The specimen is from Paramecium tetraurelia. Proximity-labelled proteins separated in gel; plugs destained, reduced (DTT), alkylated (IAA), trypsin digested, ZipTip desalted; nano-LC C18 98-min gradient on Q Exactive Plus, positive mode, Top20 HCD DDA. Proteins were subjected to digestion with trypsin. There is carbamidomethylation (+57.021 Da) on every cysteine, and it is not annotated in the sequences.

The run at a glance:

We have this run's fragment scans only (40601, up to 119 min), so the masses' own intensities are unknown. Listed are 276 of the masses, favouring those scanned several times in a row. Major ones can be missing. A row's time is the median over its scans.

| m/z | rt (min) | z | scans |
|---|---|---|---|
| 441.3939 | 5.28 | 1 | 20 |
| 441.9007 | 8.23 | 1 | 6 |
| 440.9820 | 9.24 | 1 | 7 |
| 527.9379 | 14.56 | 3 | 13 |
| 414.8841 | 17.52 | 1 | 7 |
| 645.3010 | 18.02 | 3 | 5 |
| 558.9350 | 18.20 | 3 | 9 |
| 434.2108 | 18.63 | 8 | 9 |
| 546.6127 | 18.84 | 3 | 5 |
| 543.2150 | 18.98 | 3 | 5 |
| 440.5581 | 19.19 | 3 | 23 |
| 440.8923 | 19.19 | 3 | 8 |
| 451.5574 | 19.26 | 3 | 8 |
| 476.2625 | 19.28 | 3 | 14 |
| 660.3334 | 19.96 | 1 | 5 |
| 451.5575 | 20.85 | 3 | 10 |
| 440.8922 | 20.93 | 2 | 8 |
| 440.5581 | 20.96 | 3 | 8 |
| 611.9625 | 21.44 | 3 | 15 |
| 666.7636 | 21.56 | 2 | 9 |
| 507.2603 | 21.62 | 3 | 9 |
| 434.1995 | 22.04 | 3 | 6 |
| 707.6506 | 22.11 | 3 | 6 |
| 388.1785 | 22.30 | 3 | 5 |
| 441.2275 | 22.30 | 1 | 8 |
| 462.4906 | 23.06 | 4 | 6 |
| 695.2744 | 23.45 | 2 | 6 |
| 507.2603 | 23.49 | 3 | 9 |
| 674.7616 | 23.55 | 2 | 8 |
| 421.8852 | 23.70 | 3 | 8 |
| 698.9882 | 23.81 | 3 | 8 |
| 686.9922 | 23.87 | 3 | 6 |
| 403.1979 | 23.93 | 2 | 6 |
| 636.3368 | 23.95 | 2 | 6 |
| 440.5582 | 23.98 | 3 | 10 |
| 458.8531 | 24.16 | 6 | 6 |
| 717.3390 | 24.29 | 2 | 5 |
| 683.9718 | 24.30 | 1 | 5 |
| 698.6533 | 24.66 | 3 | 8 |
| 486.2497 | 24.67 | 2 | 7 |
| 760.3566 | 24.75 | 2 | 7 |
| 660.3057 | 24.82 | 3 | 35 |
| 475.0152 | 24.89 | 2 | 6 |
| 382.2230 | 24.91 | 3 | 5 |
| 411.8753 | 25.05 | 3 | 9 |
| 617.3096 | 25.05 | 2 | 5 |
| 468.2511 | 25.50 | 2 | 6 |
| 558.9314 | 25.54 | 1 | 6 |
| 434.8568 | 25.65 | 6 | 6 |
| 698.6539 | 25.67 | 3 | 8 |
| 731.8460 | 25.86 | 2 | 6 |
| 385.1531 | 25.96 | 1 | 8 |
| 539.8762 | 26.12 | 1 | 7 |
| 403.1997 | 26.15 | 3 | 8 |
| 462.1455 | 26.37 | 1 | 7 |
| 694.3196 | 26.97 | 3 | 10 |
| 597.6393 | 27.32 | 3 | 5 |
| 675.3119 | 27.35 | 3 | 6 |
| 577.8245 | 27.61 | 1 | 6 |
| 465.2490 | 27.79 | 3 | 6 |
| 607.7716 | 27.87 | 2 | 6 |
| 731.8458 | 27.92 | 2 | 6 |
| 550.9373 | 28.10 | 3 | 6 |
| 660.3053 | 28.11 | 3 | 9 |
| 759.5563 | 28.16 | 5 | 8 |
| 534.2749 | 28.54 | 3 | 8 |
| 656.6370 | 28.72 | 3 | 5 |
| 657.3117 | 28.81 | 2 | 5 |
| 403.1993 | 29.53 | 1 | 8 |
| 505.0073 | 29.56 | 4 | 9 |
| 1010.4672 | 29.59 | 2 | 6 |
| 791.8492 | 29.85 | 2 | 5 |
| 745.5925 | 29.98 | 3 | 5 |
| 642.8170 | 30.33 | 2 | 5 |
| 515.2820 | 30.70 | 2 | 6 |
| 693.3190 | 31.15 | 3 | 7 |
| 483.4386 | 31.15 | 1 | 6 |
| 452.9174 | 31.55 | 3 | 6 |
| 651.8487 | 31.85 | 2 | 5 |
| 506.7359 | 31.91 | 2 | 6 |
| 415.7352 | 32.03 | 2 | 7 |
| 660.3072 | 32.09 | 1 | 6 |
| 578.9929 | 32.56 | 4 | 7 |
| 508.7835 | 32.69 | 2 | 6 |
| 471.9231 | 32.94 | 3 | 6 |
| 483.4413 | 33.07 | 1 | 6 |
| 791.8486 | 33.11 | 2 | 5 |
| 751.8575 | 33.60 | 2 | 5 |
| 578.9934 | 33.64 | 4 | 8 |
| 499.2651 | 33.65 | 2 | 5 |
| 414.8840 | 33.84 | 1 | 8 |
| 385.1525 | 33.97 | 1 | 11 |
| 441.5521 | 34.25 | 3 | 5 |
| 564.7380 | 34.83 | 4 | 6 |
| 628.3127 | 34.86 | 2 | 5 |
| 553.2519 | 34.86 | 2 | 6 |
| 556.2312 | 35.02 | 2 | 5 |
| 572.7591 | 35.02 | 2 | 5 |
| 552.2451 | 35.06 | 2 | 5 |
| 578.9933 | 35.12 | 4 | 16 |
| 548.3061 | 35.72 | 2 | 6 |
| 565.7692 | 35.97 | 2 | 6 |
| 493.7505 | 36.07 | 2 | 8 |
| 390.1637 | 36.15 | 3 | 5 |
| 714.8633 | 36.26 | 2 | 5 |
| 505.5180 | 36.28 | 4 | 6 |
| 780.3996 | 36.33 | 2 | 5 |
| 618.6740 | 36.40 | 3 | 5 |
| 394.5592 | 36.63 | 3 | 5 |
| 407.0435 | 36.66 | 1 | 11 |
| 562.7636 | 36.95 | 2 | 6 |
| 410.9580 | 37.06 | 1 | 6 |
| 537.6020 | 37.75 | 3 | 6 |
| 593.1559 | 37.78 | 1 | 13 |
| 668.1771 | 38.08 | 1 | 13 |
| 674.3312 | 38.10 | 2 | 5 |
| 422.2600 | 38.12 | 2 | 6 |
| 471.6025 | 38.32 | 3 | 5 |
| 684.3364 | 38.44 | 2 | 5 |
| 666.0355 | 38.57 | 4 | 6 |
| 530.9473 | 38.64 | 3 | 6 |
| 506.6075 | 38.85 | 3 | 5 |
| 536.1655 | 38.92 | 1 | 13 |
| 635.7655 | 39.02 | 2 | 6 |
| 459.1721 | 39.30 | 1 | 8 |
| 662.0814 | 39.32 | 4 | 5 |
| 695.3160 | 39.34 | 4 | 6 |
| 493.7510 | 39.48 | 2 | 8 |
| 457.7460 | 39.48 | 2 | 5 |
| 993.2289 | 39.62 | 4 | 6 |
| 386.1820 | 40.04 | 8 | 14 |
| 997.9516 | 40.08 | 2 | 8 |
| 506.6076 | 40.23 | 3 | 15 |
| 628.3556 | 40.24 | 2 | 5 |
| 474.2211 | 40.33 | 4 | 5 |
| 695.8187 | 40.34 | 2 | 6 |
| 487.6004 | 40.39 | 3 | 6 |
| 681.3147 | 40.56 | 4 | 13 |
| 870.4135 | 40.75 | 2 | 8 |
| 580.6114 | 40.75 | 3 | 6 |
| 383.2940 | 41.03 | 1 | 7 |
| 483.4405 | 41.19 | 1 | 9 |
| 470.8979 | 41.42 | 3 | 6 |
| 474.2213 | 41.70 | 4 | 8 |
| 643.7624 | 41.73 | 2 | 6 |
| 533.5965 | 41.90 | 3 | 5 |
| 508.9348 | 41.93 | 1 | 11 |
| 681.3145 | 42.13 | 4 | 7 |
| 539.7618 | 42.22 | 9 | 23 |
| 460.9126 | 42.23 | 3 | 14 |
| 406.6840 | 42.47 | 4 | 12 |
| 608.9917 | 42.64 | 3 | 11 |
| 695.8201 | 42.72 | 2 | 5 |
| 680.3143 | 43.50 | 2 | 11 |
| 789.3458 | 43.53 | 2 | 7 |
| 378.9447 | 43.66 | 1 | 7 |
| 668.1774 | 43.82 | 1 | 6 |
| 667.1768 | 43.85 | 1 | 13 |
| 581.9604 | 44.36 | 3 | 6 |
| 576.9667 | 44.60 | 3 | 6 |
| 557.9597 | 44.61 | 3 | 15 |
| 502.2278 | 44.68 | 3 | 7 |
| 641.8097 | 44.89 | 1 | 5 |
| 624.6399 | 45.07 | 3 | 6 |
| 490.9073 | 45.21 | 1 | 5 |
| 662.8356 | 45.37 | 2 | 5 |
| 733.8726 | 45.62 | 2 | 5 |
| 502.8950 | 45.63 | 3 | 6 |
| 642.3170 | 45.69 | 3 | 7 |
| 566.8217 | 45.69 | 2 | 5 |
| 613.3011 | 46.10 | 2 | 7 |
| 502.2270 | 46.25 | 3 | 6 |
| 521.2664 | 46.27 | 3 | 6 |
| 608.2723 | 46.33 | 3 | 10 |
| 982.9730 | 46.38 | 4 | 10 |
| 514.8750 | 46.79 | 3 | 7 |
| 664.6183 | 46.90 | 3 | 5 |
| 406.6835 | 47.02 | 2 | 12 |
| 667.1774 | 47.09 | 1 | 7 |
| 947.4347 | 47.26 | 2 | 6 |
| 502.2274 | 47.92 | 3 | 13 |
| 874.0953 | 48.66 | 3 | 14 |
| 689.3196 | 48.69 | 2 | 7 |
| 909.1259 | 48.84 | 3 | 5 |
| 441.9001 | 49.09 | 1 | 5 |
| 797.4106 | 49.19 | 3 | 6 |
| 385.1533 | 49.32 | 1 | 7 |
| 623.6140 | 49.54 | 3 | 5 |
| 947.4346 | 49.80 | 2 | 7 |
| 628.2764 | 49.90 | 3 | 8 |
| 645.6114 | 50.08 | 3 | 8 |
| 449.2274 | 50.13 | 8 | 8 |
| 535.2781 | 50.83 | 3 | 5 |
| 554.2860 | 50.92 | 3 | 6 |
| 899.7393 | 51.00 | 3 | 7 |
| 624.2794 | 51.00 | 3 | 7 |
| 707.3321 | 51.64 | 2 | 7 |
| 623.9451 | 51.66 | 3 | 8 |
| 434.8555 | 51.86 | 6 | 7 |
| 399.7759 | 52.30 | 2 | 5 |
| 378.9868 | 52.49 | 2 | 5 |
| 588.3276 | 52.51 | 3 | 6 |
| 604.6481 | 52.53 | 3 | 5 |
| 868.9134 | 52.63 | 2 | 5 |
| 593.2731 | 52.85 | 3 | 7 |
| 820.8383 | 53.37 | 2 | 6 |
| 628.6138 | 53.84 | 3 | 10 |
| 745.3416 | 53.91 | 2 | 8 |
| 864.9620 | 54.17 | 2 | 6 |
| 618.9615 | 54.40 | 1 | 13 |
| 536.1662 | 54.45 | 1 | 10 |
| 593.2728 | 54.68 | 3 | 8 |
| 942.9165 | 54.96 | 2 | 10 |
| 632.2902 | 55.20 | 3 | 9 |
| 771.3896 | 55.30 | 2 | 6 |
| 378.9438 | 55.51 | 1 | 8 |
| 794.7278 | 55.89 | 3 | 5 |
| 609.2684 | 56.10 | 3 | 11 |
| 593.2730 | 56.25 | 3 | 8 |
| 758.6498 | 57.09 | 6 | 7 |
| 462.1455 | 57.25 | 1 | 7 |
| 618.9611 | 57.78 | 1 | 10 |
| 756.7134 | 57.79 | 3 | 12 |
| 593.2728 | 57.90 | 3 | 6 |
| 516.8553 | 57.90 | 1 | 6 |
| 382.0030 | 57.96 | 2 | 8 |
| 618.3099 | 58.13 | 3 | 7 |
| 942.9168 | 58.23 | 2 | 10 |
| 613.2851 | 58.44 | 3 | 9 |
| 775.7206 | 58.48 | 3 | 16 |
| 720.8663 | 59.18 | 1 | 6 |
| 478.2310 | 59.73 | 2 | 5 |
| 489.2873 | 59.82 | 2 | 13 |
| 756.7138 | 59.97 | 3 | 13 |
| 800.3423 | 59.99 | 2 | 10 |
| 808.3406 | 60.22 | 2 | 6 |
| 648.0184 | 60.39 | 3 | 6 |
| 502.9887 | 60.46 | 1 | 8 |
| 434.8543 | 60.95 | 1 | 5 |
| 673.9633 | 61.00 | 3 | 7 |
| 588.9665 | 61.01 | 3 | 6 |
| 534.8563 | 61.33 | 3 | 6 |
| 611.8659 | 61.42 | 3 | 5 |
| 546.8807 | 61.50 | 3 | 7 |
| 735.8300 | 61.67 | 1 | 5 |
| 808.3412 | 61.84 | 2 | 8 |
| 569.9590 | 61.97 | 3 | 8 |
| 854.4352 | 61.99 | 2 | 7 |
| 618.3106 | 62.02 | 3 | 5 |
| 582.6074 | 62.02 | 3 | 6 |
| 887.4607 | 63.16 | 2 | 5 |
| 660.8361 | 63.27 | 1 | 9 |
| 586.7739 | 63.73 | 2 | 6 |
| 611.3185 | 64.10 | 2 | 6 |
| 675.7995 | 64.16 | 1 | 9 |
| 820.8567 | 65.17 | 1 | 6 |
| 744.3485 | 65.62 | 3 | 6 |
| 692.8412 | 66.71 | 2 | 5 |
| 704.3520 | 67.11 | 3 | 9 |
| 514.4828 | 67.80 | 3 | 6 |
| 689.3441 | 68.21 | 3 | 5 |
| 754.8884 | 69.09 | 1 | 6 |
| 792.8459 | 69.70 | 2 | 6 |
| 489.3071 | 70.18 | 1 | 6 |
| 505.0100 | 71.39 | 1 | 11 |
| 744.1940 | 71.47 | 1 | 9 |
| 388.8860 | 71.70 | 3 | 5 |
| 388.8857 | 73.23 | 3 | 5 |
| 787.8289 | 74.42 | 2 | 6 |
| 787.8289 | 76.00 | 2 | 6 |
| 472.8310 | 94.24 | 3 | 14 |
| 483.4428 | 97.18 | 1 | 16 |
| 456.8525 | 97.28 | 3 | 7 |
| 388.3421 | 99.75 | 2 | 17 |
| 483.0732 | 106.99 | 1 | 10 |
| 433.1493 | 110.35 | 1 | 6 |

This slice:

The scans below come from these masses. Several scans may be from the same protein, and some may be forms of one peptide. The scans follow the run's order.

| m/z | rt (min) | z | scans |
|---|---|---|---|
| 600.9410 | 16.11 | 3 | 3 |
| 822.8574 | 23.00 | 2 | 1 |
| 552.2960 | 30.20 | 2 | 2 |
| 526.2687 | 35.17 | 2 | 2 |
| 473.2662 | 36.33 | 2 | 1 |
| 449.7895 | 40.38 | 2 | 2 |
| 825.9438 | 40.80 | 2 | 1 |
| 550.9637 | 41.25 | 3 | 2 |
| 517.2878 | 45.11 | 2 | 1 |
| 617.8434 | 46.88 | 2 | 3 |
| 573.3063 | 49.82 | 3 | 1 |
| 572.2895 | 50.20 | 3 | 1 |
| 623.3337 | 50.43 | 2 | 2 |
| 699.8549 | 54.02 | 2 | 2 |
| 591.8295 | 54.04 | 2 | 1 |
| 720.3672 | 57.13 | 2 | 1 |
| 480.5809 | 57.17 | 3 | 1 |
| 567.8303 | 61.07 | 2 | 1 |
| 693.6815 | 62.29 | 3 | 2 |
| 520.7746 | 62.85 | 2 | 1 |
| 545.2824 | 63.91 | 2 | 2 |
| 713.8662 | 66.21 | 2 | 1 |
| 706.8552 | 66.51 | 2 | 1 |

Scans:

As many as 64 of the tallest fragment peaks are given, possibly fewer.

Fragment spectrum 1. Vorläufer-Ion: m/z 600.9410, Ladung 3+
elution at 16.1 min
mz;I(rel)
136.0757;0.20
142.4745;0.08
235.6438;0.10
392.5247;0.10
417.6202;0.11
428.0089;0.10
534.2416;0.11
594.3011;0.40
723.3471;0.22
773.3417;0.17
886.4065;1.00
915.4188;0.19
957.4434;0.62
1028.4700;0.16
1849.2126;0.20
Ions assigned:
y4+	594.3011
y5+ +E	723.3471
y6+ +Y	886.4065
y7+ +A	957.4434
y8+ +A	1028.4700
b6+	773.3417
b8+ +AA	915.4188
immonium Y	136.0757
Top hit: RAECQQAAYEYQQR
Confidence in the match: strong

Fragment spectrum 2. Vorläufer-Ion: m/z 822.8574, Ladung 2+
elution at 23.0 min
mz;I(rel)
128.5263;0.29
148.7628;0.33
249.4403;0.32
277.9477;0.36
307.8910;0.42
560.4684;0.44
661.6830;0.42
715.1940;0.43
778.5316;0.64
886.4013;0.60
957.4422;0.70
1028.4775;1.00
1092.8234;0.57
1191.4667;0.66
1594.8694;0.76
Relative to scan 1, the neutral mass is about 156.10 Da lighter. Shared peaks include scan 1's y6+, y7+ and y8+.
Ions assigned:
y6+	886.4013
y7+ +A	957.4422
y8+ +A	1028.4775
Top hit: AECQQAAYEYQQR
Confidence in the match: strong

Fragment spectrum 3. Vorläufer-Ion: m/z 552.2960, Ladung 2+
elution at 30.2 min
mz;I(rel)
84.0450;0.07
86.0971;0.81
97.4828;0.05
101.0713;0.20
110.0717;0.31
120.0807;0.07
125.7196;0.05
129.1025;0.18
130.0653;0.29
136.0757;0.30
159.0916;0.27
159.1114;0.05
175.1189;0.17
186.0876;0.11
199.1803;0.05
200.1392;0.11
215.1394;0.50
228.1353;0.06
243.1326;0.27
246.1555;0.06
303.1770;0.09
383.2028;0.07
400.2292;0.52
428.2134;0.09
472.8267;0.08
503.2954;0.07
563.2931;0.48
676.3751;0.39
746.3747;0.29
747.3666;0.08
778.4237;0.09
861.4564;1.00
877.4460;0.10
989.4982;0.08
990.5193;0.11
Ions assigned:
y1+ +R	175.1189
y2+ +Q	303.1770
y3+ +P	400.2292
y4+ +Y	563.2931
y5+ +L	676.3751
y7+ +GQ	861.4564
b2+ +LE	243.1326
b4+ +GQ	428.2134
y3-NH3+	383.2028
a2+	215.1394
internal GQ	186.0876
immonium E-H2O	84.0450
immonium L/I	86.0971
immonium Q	101.0713
immonium Y	136.0757
Top hit: LEGQLYPQR
Confidence in the match: very strong

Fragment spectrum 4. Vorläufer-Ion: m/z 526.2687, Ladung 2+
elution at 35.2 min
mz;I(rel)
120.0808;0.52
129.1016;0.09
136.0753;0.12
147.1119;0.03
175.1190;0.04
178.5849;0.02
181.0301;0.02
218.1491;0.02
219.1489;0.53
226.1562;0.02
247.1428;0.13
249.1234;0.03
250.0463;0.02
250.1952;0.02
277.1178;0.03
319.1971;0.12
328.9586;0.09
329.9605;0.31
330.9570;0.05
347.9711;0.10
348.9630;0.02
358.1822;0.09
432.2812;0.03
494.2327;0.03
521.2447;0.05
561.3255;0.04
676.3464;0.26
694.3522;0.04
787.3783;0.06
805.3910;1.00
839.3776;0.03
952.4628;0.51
Ions assigned:
y1+ +K	147.1119
y2+ +A	218.1491
y3+ +T	319.1971
y4+ +I	432.2812
y5+ +E	561.3255
y6+ +D	676.3464
y7+ +E	805.3910
y8+ +F	952.4628
b2+ +VF	247.1428
y1-H2O+	129.1016
y7-H2O+	787.3783
a2+	219.1489
internal FE-CO	249.1234
internal FE	277.1178
immonium F	120.0808
Top hit: VFEDEITAK
Confidence in the match: very strong

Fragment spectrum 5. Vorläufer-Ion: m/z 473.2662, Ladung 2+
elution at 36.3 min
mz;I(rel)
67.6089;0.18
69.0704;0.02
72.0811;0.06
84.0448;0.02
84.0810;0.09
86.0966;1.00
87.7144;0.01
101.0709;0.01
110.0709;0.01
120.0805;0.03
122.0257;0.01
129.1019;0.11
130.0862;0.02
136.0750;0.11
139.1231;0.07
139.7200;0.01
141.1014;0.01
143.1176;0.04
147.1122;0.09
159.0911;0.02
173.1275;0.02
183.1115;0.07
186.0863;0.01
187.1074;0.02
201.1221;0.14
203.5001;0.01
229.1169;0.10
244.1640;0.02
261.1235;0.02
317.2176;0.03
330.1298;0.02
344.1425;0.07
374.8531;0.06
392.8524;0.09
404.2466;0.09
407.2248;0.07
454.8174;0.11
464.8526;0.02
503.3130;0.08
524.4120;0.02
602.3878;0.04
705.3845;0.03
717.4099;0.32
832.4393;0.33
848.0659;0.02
Ions assigned:
y1+ +K	147.1122
y3+ +GI	317.2176
y4+ +S	404.2466
y5+ +V	503.3130
y6+ +V	602.3878
y7+ +D	717.4099
y8+ +D	832.4393
b2+ +ID	229.1169
b3+ +D	344.1425
y1-H2O+	129.1019
y1-NH3+	130.0862
a2+	201.1221
internal VS	187.1074
internal DDV	330.1298
immonium V	72.0811
immonium K-NH3	84.0810
immonium L/I	86.0966
Top hit: IDDVVSGIK
Confidence in the match: very strong

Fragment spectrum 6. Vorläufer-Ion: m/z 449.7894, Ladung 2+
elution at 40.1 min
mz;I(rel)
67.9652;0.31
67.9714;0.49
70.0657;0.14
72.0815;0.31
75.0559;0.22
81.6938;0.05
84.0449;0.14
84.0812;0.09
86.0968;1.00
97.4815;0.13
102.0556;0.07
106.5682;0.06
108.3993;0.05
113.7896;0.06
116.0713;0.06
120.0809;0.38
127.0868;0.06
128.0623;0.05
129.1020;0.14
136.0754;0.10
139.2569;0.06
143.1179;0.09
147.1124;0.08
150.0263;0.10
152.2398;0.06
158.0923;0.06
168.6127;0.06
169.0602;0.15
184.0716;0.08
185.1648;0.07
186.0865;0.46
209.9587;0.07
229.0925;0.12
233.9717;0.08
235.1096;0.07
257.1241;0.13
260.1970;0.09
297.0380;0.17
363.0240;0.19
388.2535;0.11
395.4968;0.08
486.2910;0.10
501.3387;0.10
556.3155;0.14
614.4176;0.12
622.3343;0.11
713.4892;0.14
Ions assigned:
y1+ +K	147.1124
y2+ +L	260.1970
y3+ +Q	388.2535
y4+ +I	501.3387
y5+ +I	614.4176
y6+ +V	713.4892
b2+ +GQ	186.0865
y1-H2O+	129.1020
b2-NH3+	169.0602
a2+	158.0923
immonium V	72.0815
immonium Q-NH3	84.0449
immonium K-NH3	84.0812
immonium L/I	86.0968
Top hit: GQVIIQLK
Confidence in the match: very strong

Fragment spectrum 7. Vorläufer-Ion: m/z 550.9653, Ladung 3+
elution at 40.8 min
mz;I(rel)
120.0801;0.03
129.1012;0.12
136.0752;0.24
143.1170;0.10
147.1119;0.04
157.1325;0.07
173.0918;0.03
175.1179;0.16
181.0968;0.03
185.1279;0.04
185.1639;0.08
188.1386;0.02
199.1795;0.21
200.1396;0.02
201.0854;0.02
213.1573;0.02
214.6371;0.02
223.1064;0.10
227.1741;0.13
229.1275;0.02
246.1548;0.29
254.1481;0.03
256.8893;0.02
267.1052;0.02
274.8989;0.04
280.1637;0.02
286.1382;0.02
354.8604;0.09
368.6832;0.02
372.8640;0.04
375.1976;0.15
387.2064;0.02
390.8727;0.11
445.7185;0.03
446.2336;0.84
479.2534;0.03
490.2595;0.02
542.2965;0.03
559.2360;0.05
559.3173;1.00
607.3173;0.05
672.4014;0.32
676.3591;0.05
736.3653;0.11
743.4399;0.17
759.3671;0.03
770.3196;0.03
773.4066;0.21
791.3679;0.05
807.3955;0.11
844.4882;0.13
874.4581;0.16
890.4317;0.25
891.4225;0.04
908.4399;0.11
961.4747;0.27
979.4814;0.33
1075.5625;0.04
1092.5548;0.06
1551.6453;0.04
Ions assigned:
y1+ +R	175.1179
y2+ +A	246.1548
y3+ +E	375.1976
y4+ +A	446.2336
y5+ +I	559.3173
y5++	280.1637
y6+ +I	672.4014
y7+ +A	743.4399
y8+ +T	844.4882
b2+ +VL	213.1573
b4+ +EH	479.2534
b5+ +Q	607.3173
b6+ +E	736.3653
b6++	368.6832
b7+ +A	807.3955
b8+ +T	908.4399
b9+ +A	979.4814
b10+ +I	1092.5548
y2-NH3+	229.1275
y5-NH3+	542.2965
b8-H2O+	890.4317
b8-NH3+	891.4225
b8-H2O++	445.7185
b9-H2O+	961.4747
a2+	185.1639
internal AI-CO	157.1325
internal AT	173.0918
internal AI	185.1279
internal II-CO	199.1795
internal EA	201.0854
internal II	227.1741
internal EH	267.1052
Top hit: VLEHQEATAIIAEAR
Confidence in the match: very strong

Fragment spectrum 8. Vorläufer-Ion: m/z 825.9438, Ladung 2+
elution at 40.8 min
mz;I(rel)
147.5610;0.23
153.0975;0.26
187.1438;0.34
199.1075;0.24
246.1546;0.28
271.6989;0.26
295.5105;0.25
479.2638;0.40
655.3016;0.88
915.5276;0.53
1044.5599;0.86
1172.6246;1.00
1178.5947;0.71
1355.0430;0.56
Ions assigned:
y2+ +AR	246.1546
y9+	915.5276
y10+ +E	1044.5599
y11+ +Q	1172.6246
b4+	479.2638
Top hit: VLEHQEATAIIAEAR
Confidence in the match: strong

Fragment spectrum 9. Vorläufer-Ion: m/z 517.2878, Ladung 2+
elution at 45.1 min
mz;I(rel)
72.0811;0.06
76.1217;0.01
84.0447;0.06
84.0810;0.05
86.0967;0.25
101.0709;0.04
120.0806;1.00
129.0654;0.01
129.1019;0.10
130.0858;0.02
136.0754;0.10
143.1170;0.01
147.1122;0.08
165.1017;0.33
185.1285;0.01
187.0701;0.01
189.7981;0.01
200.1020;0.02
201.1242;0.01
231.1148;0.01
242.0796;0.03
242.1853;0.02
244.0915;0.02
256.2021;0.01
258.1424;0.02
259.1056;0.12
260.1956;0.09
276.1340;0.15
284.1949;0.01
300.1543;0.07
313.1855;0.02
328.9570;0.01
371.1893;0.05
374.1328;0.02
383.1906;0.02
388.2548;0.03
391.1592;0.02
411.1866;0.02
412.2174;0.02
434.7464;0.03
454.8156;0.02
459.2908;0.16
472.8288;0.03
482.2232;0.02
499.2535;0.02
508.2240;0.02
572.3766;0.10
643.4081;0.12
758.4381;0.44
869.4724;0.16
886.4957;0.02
Ions assigned:
y1+ +K	147.1122
y2+ +L	260.1956
y3+ +Q	388.2548
y4+ +A	459.2908
y5+ +L	572.3766
y6+ +A	643.4081
y7+ +D	758.4381
y8+ +Q	886.4957
b2+ +FQ	276.1340
b3+ +D	391.1592
y1-H2O+	129.1019
y1-NH3+	130.0858
y2-H2O+	242.1853
y8-NH3+	869.4724
y8-H2O++	434.7464
b2-NH3+	259.1056
b3-NH3+	374.1328
internal AL	185.1285
internal DA	187.0701
internal AQ	200.1020
internal QD	244.0915
internal DAL	300.1543
internal LAQ	313.1855
internal DALA	371.1893
immonium Q-NH3	84.0447
immonium K-NH3	84.0810
immonium L/I	86.0967
immonium Q	101.0709
immonium F	120.0806
Top hit: FQDALAQLK
Confidence in the match: very strong

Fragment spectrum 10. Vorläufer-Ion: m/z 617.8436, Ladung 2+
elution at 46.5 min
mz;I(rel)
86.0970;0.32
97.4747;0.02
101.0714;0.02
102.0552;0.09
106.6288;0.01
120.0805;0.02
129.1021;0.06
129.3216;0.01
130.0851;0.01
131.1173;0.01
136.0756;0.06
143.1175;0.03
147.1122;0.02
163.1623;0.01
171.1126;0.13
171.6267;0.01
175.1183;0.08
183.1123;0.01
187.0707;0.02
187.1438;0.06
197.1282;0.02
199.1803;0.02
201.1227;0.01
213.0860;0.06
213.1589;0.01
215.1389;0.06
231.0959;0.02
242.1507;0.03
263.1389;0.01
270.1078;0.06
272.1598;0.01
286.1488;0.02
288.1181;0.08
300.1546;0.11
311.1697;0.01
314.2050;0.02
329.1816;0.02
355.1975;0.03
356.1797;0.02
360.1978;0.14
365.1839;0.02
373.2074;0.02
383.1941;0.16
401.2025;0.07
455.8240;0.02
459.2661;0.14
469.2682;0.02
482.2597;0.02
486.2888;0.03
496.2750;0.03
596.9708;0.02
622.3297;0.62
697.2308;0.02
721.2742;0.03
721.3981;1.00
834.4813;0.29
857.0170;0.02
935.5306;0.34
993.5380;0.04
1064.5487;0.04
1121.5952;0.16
Ions assigned:
y1+ +R	175.1183
y3+ +GQ	360.1978
y4+ +V	459.2661
y5+ +Y	622.3297
y6+ +V	721.3981
y7+ +I	834.4813
y8+ +T	935.5306
y10+ +GE	1121.5952
b2+ +LG	171.1126
b3+ +E	300.1546
b4+ +T	401.2025
y2-NH3+	286.1488
b4-H2O+	383.1941
b5-H2O+	496.2750
a2+	143.1175
a3+	272.1598
a4+	373.2074
internal GE	187.0707
internal TI-CO	187.1438
internal TI-H2O	197.1282
internal ET-H2O	213.0860
internal IV	213.1589
internal TI	215.1389
internal ET	231.0959
internal VY	263.1389
internal GET-H2O	270.1078
internal GET	288.1181
internal TIV	314.2050
immonium L/I	86.0970
immonium Q	101.0714
immonium E	102.0552
immonium Y	136.0756
Top hit: LGETIVYVGQR
Confidence in the match: very strong

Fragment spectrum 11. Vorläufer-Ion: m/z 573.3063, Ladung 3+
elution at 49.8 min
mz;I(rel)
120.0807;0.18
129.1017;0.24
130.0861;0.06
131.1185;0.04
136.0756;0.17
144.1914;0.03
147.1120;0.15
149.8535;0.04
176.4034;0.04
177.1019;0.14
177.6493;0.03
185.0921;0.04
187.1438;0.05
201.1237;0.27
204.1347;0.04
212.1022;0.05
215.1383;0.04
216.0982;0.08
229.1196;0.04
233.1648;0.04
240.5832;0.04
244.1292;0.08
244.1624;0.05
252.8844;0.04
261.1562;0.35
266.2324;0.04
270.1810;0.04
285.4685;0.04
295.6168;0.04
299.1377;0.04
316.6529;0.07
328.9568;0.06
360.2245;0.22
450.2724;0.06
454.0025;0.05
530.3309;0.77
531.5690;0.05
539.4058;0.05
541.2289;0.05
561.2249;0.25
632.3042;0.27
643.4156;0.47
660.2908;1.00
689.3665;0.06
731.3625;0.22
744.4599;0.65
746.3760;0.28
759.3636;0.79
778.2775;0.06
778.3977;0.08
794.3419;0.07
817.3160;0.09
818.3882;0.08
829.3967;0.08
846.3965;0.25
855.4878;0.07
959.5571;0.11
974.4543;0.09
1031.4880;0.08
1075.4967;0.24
Ions assigned:
y1+ +K	147.1120
y2+ +N	261.1562
y3+ +V	360.2245
y5+ +GL	530.3309
y6+ +I	643.4156
y7+ +T	744.4599
y9+ +SQ	959.5571
b5+	561.2249
b6+ +V	660.2908
b7+ +V	759.3636
b8+ +S	846.3965
b9+ +Q	974.4543
b10+ +T	1075.4967
y1-H2O+	129.1017
y1-NH3+	130.0861
y2-NH3+	244.1292
y8-NH3+	855.4878
a6+	632.3042
internal TI-CO	187.1438
internal TI	215.1383
internal SQ	216.0982
internal GLV	270.1810
Top hit: SSDRDVVSQTIGLVNK
Confidence in the match: very strong

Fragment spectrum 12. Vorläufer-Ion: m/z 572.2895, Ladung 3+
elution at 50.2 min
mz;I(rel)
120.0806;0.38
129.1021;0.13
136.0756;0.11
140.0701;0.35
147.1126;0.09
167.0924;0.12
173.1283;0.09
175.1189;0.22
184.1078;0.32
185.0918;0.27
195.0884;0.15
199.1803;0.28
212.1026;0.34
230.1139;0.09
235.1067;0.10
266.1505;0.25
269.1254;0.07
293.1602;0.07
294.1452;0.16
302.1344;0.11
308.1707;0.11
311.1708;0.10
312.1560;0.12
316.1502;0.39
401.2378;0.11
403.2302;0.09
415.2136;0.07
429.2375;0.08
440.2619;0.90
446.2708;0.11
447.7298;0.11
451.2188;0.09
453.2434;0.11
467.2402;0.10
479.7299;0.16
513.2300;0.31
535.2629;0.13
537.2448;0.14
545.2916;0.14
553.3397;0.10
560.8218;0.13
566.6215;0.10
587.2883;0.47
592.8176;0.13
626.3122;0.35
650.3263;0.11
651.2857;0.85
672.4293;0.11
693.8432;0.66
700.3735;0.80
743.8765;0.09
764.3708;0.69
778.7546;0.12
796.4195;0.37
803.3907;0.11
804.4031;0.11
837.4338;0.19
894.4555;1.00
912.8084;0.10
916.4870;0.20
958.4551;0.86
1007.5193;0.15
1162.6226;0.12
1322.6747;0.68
Ions assigned:
y1+ +R	175.1189
y4+ +TNM[+15.9949]	537.2448
y4++	269.1254
y5+ +N	651.2857
y6+ +L	764.3708
y7++ +H	451.2188
y8+ +G	958.4551
y8++	479.7299
y10++ +LI	592.8176
y11++ +D	650.3263
y12++ +S	693.8432
b2+ +QT	230.1139
y5-CH4SO+	587.2883
y6-CH4SO+	700.3735
y7-CH4SO+	837.4338
y8-CH4SO+	894.4555
y8-CH4SO++	447.7298
y12-CH4SO+	1322.6747
b2-H2O+	212.1026
b3-H2O+	311.1708
b3-NH3+	312.1560
b5-H2O+	513.2300
b6-H2O+	626.3122
b8-H2O+	796.4195
b9-H2O++	467.2402
internal VSD	302.1344
internal IGH	308.1707
internal SDL	316.1502
internal SDLI	429.2375
Top hit: QTVSDLIGHLNTNM[+15.9949]R
Confidence in the match: very strong

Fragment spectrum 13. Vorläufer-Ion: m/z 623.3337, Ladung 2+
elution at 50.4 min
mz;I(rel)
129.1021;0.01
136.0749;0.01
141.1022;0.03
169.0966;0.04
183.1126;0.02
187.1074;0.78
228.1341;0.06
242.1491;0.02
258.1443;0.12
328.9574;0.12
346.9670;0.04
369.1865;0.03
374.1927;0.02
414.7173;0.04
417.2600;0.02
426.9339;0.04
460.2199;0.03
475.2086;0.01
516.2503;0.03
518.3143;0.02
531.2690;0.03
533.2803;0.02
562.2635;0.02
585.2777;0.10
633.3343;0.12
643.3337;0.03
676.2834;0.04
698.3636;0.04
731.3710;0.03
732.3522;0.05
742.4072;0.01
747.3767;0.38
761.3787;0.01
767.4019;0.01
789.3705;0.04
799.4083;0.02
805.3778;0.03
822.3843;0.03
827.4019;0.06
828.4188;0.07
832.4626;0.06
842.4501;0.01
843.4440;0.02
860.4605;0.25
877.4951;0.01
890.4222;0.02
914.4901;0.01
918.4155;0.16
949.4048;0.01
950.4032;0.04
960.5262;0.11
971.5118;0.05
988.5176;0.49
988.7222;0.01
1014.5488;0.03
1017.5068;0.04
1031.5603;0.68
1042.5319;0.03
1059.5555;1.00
Ions assigned:
y2+ +PA	187.1074
y3+ +A	258.1443
b3+ +RLF	417.2600
b5+ +TD	633.3343
b6+ +N	747.3767
b6++	374.1927
b7+ +L	860.4605
b8+ +Q	988.5176
b9+ +A	1059.5555
y2-H2O+	169.0966
b7-H2O+	842.4501
b9-NH3+	1042.5319
a7+	832.4626
a8+	960.5262
a9+	1031.5603
internal NL	228.1341
internal LQ	242.1491
Top hit: RLFTDNLQAPA
Confidence in the match: very strong

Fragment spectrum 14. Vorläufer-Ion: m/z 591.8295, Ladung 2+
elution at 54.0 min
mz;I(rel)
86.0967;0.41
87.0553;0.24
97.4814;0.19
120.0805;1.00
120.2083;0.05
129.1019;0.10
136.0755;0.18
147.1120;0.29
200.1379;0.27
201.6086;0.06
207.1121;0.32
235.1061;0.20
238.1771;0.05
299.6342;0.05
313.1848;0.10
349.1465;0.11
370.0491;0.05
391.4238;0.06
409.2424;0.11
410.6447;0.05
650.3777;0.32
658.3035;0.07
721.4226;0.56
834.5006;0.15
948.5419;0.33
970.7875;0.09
Ions assigned:
y1+ +K	147.1120
y3+ +YV	409.2424
y5+ +LQ	650.3777
y6+ +A	721.4226
y7+ +I	834.5006
y8+ +N	948.5419
b2+ +FS	235.1061
b3+ +N	349.1465
y1-H2O+	129.1019
a2+	207.1121
internal ALQ	313.1848
immonium L/I	86.0967
immonium N	87.0553
immonium F	120.0805
immonium Y	136.0755
Top hit: FSNIALQYVK
Confidence in the match: very strong

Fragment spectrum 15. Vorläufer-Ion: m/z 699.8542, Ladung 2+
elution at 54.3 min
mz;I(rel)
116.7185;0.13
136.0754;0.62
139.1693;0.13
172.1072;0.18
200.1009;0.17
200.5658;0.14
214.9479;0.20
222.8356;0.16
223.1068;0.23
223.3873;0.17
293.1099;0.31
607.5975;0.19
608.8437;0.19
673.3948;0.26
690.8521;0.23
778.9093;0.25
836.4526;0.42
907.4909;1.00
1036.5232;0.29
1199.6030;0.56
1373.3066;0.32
Ions assigned:
y6+	673.3948
y7+ +Y	836.4526
y8+ +A	907.4909
y9+ +E	1036.5232
y10+ +Y	1199.6030
b2+ +QA	200.1009
a2+	172.1072
parent-H2O++	690.8521
internal YE	293.1099
immonium Y	136.0754
Top hit: QAYEAYSALLNR
Confidence in the match: strong

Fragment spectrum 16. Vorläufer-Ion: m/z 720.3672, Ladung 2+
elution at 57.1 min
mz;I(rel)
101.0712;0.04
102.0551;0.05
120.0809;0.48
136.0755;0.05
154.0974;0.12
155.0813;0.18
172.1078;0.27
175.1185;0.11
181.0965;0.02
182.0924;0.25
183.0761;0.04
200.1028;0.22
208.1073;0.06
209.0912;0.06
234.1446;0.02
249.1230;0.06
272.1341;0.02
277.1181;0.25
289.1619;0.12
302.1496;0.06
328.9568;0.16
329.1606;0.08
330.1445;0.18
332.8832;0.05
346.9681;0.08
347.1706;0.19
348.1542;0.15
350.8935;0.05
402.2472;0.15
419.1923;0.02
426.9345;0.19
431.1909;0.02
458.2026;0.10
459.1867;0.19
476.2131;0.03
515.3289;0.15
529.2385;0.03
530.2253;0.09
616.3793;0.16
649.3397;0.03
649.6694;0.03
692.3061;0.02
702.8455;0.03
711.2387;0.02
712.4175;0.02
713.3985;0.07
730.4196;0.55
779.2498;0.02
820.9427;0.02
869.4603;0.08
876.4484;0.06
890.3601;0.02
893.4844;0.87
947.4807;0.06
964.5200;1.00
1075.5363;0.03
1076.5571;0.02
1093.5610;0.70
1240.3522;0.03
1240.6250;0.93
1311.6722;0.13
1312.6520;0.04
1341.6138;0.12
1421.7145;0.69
Ions assigned:
y1+ +R	175.1185
y2+ +N	289.1619
y3+ +L	402.2472
y4+ +L	515.3289
y5+ +T	616.3793
y6+ +N	730.4196
y7+ +Y	893.4844
y8+ +A	964.5200
y9+ +E	1093.5610
y10+ +F	1240.6250
y11+ +A	1311.6722
b2+ +QA	200.1028
b3+ +F	347.1706
b4+ +E	476.2131
y2-NH3+	272.1341
y6-NH3+	713.3985
y7-NH3+	876.4484
b2-H2O+	182.0924
b2-NH3+	183.0761
b3-H2O+	329.1606
b3-NH3+	330.1445
b4-H2O+	458.2026
b4-NH3+	459.1867
b5-H2O+	529.2385
b5-NH3+	530.2253
b6-H2O+	692.3061
a1+	101.0712
a2+	172.1078
internal FE-CO	249.1230
internal FE	277.1181
internal AFE	348.1542
internal AFEA	419.1923
immonium E	102.0551
immonium F	120.0809
immonium Y	136.0755
Top hit: QAFEAYNTLLNR
Confidence in the match: very strong

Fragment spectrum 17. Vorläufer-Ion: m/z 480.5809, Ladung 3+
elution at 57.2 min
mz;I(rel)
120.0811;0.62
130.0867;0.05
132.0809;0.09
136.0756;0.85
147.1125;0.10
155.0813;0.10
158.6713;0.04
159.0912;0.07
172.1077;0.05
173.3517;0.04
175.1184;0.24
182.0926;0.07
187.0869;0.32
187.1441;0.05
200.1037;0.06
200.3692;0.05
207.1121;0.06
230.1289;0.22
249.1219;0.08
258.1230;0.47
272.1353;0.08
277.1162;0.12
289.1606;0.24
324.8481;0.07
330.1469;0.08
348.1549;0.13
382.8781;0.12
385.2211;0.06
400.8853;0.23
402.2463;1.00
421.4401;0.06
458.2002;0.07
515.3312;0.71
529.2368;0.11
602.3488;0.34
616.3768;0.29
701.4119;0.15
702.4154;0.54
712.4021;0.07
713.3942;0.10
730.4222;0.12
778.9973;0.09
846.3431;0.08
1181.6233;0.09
The same neutral mass as scan 16, at another charge and at about the same time. Shared peaks include that scan's b2+, y1+, y2+, y3+, y4+, y5+ and y6+.
Ions assigned:
y1+ +R	175.1184
y2+ +N	289.1606
y3+ +L	402.2463
y4+ +L	515.3312
y5+ +T	616.3768
y6+ +N	730.4222
b2+ +QA	200.1037
y2-NH3+	272.1353
y3-NH3+	385.2211
y6-H2O+	712.4021
y6-NH3+	713.3942
b2-H2O+	182.0926
b3-NH3+	330.1469
b4-H2O+	458.2002
b5-H2O+	529.2368
a2+	172.1077
internal FE-CO	249.1219
internal FE	277.1162
internal AFE	348.1549
immonium F	120.0811
immonium Y	136.0756
Top hit: QAFEAYNTLLNR
Confidence in the match: very strong

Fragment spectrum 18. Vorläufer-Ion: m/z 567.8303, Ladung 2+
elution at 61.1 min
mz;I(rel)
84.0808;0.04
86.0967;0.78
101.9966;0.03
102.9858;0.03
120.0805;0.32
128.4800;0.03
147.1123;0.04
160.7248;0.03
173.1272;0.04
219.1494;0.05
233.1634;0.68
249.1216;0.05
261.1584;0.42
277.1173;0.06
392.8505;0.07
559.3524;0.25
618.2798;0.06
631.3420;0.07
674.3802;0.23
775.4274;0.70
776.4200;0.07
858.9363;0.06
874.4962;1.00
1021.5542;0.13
Ions assigned: nothing assigned
Top hit: no confident match

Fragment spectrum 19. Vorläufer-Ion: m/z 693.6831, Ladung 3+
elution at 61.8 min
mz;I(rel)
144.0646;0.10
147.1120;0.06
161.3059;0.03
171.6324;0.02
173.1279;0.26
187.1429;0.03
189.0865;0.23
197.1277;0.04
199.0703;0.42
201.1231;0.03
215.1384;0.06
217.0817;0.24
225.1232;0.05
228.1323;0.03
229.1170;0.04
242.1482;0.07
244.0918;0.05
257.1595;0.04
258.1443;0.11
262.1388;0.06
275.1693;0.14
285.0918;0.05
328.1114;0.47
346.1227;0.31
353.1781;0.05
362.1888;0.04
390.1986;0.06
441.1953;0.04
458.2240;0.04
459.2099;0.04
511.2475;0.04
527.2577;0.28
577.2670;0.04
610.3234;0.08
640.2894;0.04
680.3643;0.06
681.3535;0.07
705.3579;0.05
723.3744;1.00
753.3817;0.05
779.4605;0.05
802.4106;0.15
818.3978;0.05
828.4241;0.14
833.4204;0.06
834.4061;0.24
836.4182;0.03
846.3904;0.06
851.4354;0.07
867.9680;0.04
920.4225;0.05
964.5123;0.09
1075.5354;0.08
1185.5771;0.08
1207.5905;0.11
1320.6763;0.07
Ions assigned:
y1+ +K	147.1120
y2+ +Q	275.1693
y3+ +D	390.1986
y4+ +H	527.2577
y6+ +PV	723.3744
y6++	362.1888
y7+ +Q	851.4354
y8+ +L	964.5123
y10+ +DQ	1207.5905
y11+ +L	1320.6763
b2+ +DT	217.0817
b3+ +E	346.1227
b4+ +L	459.2099
y2-H2O+	257.1595
y2-NH3+	258.1443
y6-H2O+	705.3579
y7-H2O+	833.4204
y7-NH3+	834.4061
y9-NH3+	1075.5354
y14-NH3++	802.4106
b2-H2O+	199.0703
b3-H2O+	328.1114
b4-H2O+	441.1953
b6-H2O+	640.2894
b15-H2O++	836.4182
a2+	189.0865
internal TL-CO	187.1429
internal PV	197.1277
internal LD-CO	201.1231
internal TL	215.1384
internal LD	229.1170
internal LQ	242.1482
internal DQ	244.0918
internal TLDQ	458.2240
internal PVHDQ	577.2670
Top hit: DTELQATLDQLQPVHDQK
Confidence in the match: very strong

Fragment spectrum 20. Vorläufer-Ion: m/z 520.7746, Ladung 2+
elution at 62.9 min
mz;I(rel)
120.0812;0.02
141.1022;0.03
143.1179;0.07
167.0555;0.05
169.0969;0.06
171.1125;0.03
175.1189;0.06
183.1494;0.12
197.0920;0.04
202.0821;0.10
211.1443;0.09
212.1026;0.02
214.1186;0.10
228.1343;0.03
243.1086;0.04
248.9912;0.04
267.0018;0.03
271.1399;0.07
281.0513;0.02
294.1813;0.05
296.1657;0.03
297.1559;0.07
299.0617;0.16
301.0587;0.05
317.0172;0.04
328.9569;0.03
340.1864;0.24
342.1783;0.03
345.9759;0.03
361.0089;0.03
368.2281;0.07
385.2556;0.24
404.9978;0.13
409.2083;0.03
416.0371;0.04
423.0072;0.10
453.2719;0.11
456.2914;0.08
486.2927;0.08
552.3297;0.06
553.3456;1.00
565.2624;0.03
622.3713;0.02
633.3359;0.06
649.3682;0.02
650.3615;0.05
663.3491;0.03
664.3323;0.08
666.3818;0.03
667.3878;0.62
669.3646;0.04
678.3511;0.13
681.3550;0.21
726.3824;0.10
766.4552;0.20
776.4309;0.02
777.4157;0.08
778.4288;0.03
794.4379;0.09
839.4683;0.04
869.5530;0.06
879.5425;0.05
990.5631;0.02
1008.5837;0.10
Ions assigned:
y2+ +FK	294.1813
y3+ +D	409.2083
y5+ +FI	669.3646
y6+ +G	726.3824
y7+ +L	839.4683
b2+ +SN	202.0821
b3-H2O+	297.1559
immonium F	120.0812
Top hit: SNLGFIDFK
Confidence in the match: moderate
Further peaks fit a co-eluting peptide: VNGAPIELVNPAPLR (3+, m/z 520.64): y1+ 175.1189, b2+ 214.1186, b3+ 271.1399, b4+ 342.1783, y3+ 385.2556, y4+ 456.2914, y5+ 553.3456, y6+ 667.3878, b7+ 681.3550, y7+ 766.4552, b8+ 794.4379, y8+ 879.5425, y9+ 1008.5837

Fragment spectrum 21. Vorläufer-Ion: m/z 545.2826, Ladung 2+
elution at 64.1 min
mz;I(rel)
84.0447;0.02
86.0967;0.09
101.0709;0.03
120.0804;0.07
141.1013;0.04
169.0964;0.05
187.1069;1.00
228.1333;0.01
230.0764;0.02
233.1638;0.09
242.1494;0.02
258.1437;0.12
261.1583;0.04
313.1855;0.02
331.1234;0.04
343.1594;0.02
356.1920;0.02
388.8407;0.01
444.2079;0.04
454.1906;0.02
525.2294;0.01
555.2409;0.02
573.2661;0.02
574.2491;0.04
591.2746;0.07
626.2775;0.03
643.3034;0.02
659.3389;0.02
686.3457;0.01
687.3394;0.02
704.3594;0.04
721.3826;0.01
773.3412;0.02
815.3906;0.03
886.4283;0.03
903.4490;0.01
Relative to scan 13, the neutral mass is about 156.10 Da lighter. Shared peaks include that scan's y2+ and y3+. Moved by the same mass: scan 13's b3+ to 261.1583 (b2+ here), b6+ to 591.2746 (b5+ here), b7+ to 704.3594 (b6+ here), b9+ to 903.4490 (b8+ here).
Ions assigned:
y2+ +PA	187.1069
y3+ +A	258.1437
b2+ +LF	261.1583
b5+ +TDN	591.2746
b6+ +L	704.3594
b8+ +QA	903.4490
y2-H2O+	169.0964
b5-H2O+	573.2661
b5-NH3+	574.2491
b6-H2O+	686.3457
b7-NH3+	815.3906
b8-NH3+	886.4283
a2+	233.1638
internal NL	228.1333
internal DN	230.0764
internal LQ	242.1494
internal LQA	313.1855
internal TDN	331.1234
internal DNL	343.1594
internal NLQ	356.1920
internal TDNL	444.2079
immonium Q-NH3	84.0447
immonium L/I	86.0967
immonium Q	101.0709
immonium F	120.0804
Top hit: LFTDNLQAPA
Confidence in the match: very strong

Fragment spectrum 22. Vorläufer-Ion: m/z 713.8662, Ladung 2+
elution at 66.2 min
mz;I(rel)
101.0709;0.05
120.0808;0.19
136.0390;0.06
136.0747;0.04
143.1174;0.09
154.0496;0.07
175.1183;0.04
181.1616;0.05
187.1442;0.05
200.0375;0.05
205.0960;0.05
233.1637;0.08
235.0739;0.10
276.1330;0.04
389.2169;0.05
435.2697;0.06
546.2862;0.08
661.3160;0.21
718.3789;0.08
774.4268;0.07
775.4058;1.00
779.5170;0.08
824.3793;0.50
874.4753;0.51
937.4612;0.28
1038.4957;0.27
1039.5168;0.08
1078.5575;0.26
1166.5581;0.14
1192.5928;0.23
Ions assigned:
y1+ +R	175.1183
y4+ +LEE	546.2862
y5+ +D	661.3160
y6+ +Y	824.3793
y7+ +L	937.4612
y8+ +T	1038.4957
y9+ +Q	1166.5581
b3+ +IFQ	389.2169
a2+	233.1637
immonium Q	101.0709
immonium F	120.0808
immonium Y	136.0747
Top hit: IFQTLYDLEER
Confidence in the match: very strong

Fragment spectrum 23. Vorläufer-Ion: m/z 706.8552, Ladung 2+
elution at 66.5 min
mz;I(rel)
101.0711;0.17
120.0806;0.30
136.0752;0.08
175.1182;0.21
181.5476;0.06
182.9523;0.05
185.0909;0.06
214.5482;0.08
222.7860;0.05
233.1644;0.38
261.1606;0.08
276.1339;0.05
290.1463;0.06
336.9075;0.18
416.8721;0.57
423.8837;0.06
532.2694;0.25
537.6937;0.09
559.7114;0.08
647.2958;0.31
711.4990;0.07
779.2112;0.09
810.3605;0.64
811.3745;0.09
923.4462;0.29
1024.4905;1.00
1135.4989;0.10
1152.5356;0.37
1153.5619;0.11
Ions assigned:
y1+ +R	175.1182
y2+ +D	290.1463
y4+ +LE	532.2694
y5+ +D	647.2958
y6+ +Y	810.3605
y7+ +L	923.4462
y8+ +T	1024.4905
y9+ +Q	1152.5356
b2+ +IF	261.1606
a2+	233.1644
internal FQ	276.1339
immonium Q	101.0711
immonium F	120.0806
immonium Y	136.0752
Top hit: IFQTLYDLEDR
Confidence in the match: very strong

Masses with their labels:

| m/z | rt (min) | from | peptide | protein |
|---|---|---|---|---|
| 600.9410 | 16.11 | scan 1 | RAECQQAAYEYQQR | Trichocyst matrix protein (A0CSI0) |
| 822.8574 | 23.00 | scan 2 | AECQQAAYEYQQR | Trichocyst matrix protein (A0CSI0) |
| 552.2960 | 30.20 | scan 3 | LEGQLYPQR | T2C (or a close relative) |
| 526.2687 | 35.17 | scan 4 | VFEDEITAK | a variant or close relative of Peptidase M24 domain-containing protein (A0BCT0) |
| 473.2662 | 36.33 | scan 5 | IDDVVSGIK | T-complex protein 1 subunit gamma (A0EF94) |
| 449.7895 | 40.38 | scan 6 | GQVIIQLK | Uncharacterized protein (A0CCC7) |
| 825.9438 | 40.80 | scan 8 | VLEHQEATAIIAEAR | T2C (or a close relative) |
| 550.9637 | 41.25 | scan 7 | VLEHQEATAIIAEAR | T2C (or a close relative) |
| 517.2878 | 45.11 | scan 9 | FQDALAQLK | Trichocyst matrix protein (A0CHU0) |
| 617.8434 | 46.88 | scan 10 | LGETIVYVGQR | Trichocyst matrix protein (A0CHU0) |
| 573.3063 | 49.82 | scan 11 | SSDRDVVSQTIGLVNK | T2C |
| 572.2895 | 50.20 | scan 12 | QTVSDLIGHLNTNM[+15.9949]R | Trichocyst matrix protein (A0CSI0) |
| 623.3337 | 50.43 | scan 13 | RLFTDNLQAPA | Trichocyst matrix protein (A0CSI0) |
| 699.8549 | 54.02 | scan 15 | QAYEAYSALLNR | a variant or close relative of Trichocyst matrix protein (A0CSI0) |
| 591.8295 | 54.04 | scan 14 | FSNIALQYVK | Uncharacterized protein (A0DSX0) |
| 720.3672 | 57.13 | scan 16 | QAFEAYNTLLNR | Trichocyst matrix protein (A0CSI0) |
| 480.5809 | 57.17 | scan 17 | QAFEAYNTLLNR | Trichocyst matrix protein (A0CSI0) |
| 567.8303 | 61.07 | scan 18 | no label | - |
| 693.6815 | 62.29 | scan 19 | DTELQATLDQLQPVHDQK | Trichocyst matrix protein (A0CSI0) |
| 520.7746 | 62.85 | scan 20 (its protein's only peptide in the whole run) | SNLGFIDFK (uncertain) | Uncharacterized protein (A0D8Q5), if the peptide is right (rests on one peptide) |
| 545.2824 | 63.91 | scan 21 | LFTDNLQAPA | Trichocyst matrix protein (A0CSI0) |
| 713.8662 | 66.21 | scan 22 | IFQTLYDLEER | a variant or close relative of Trichocyst matrix protein (A0CSI0) |
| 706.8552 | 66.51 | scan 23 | IFQTLYDLEDR | Trichocyst matrix protein (A0CSI0) |

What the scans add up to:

- Scans 1, 2, 12, 13, 15, 16, 17, 19, 21, 22 and 23: 10 peptides of Trichocyst matrix protein (GSPATT00010019001, A0CSI0) or of its close relatives.
- Scans 3, 7, 8 and 11: 3 peptides of Trichocyst matrix protein T2-C (T2C, Q27181). These scans cover residues 108-116, 155-169 and 353-368 of its 387 residues. 2 of the peptides could also come from a close relative.
- Scans 9 and 10: 2 peptides of Trichocyst matrix protein (GSPATT00038459001, A0CHU0). These scans cover residues 122-130 and 292-302 of its 363 residues.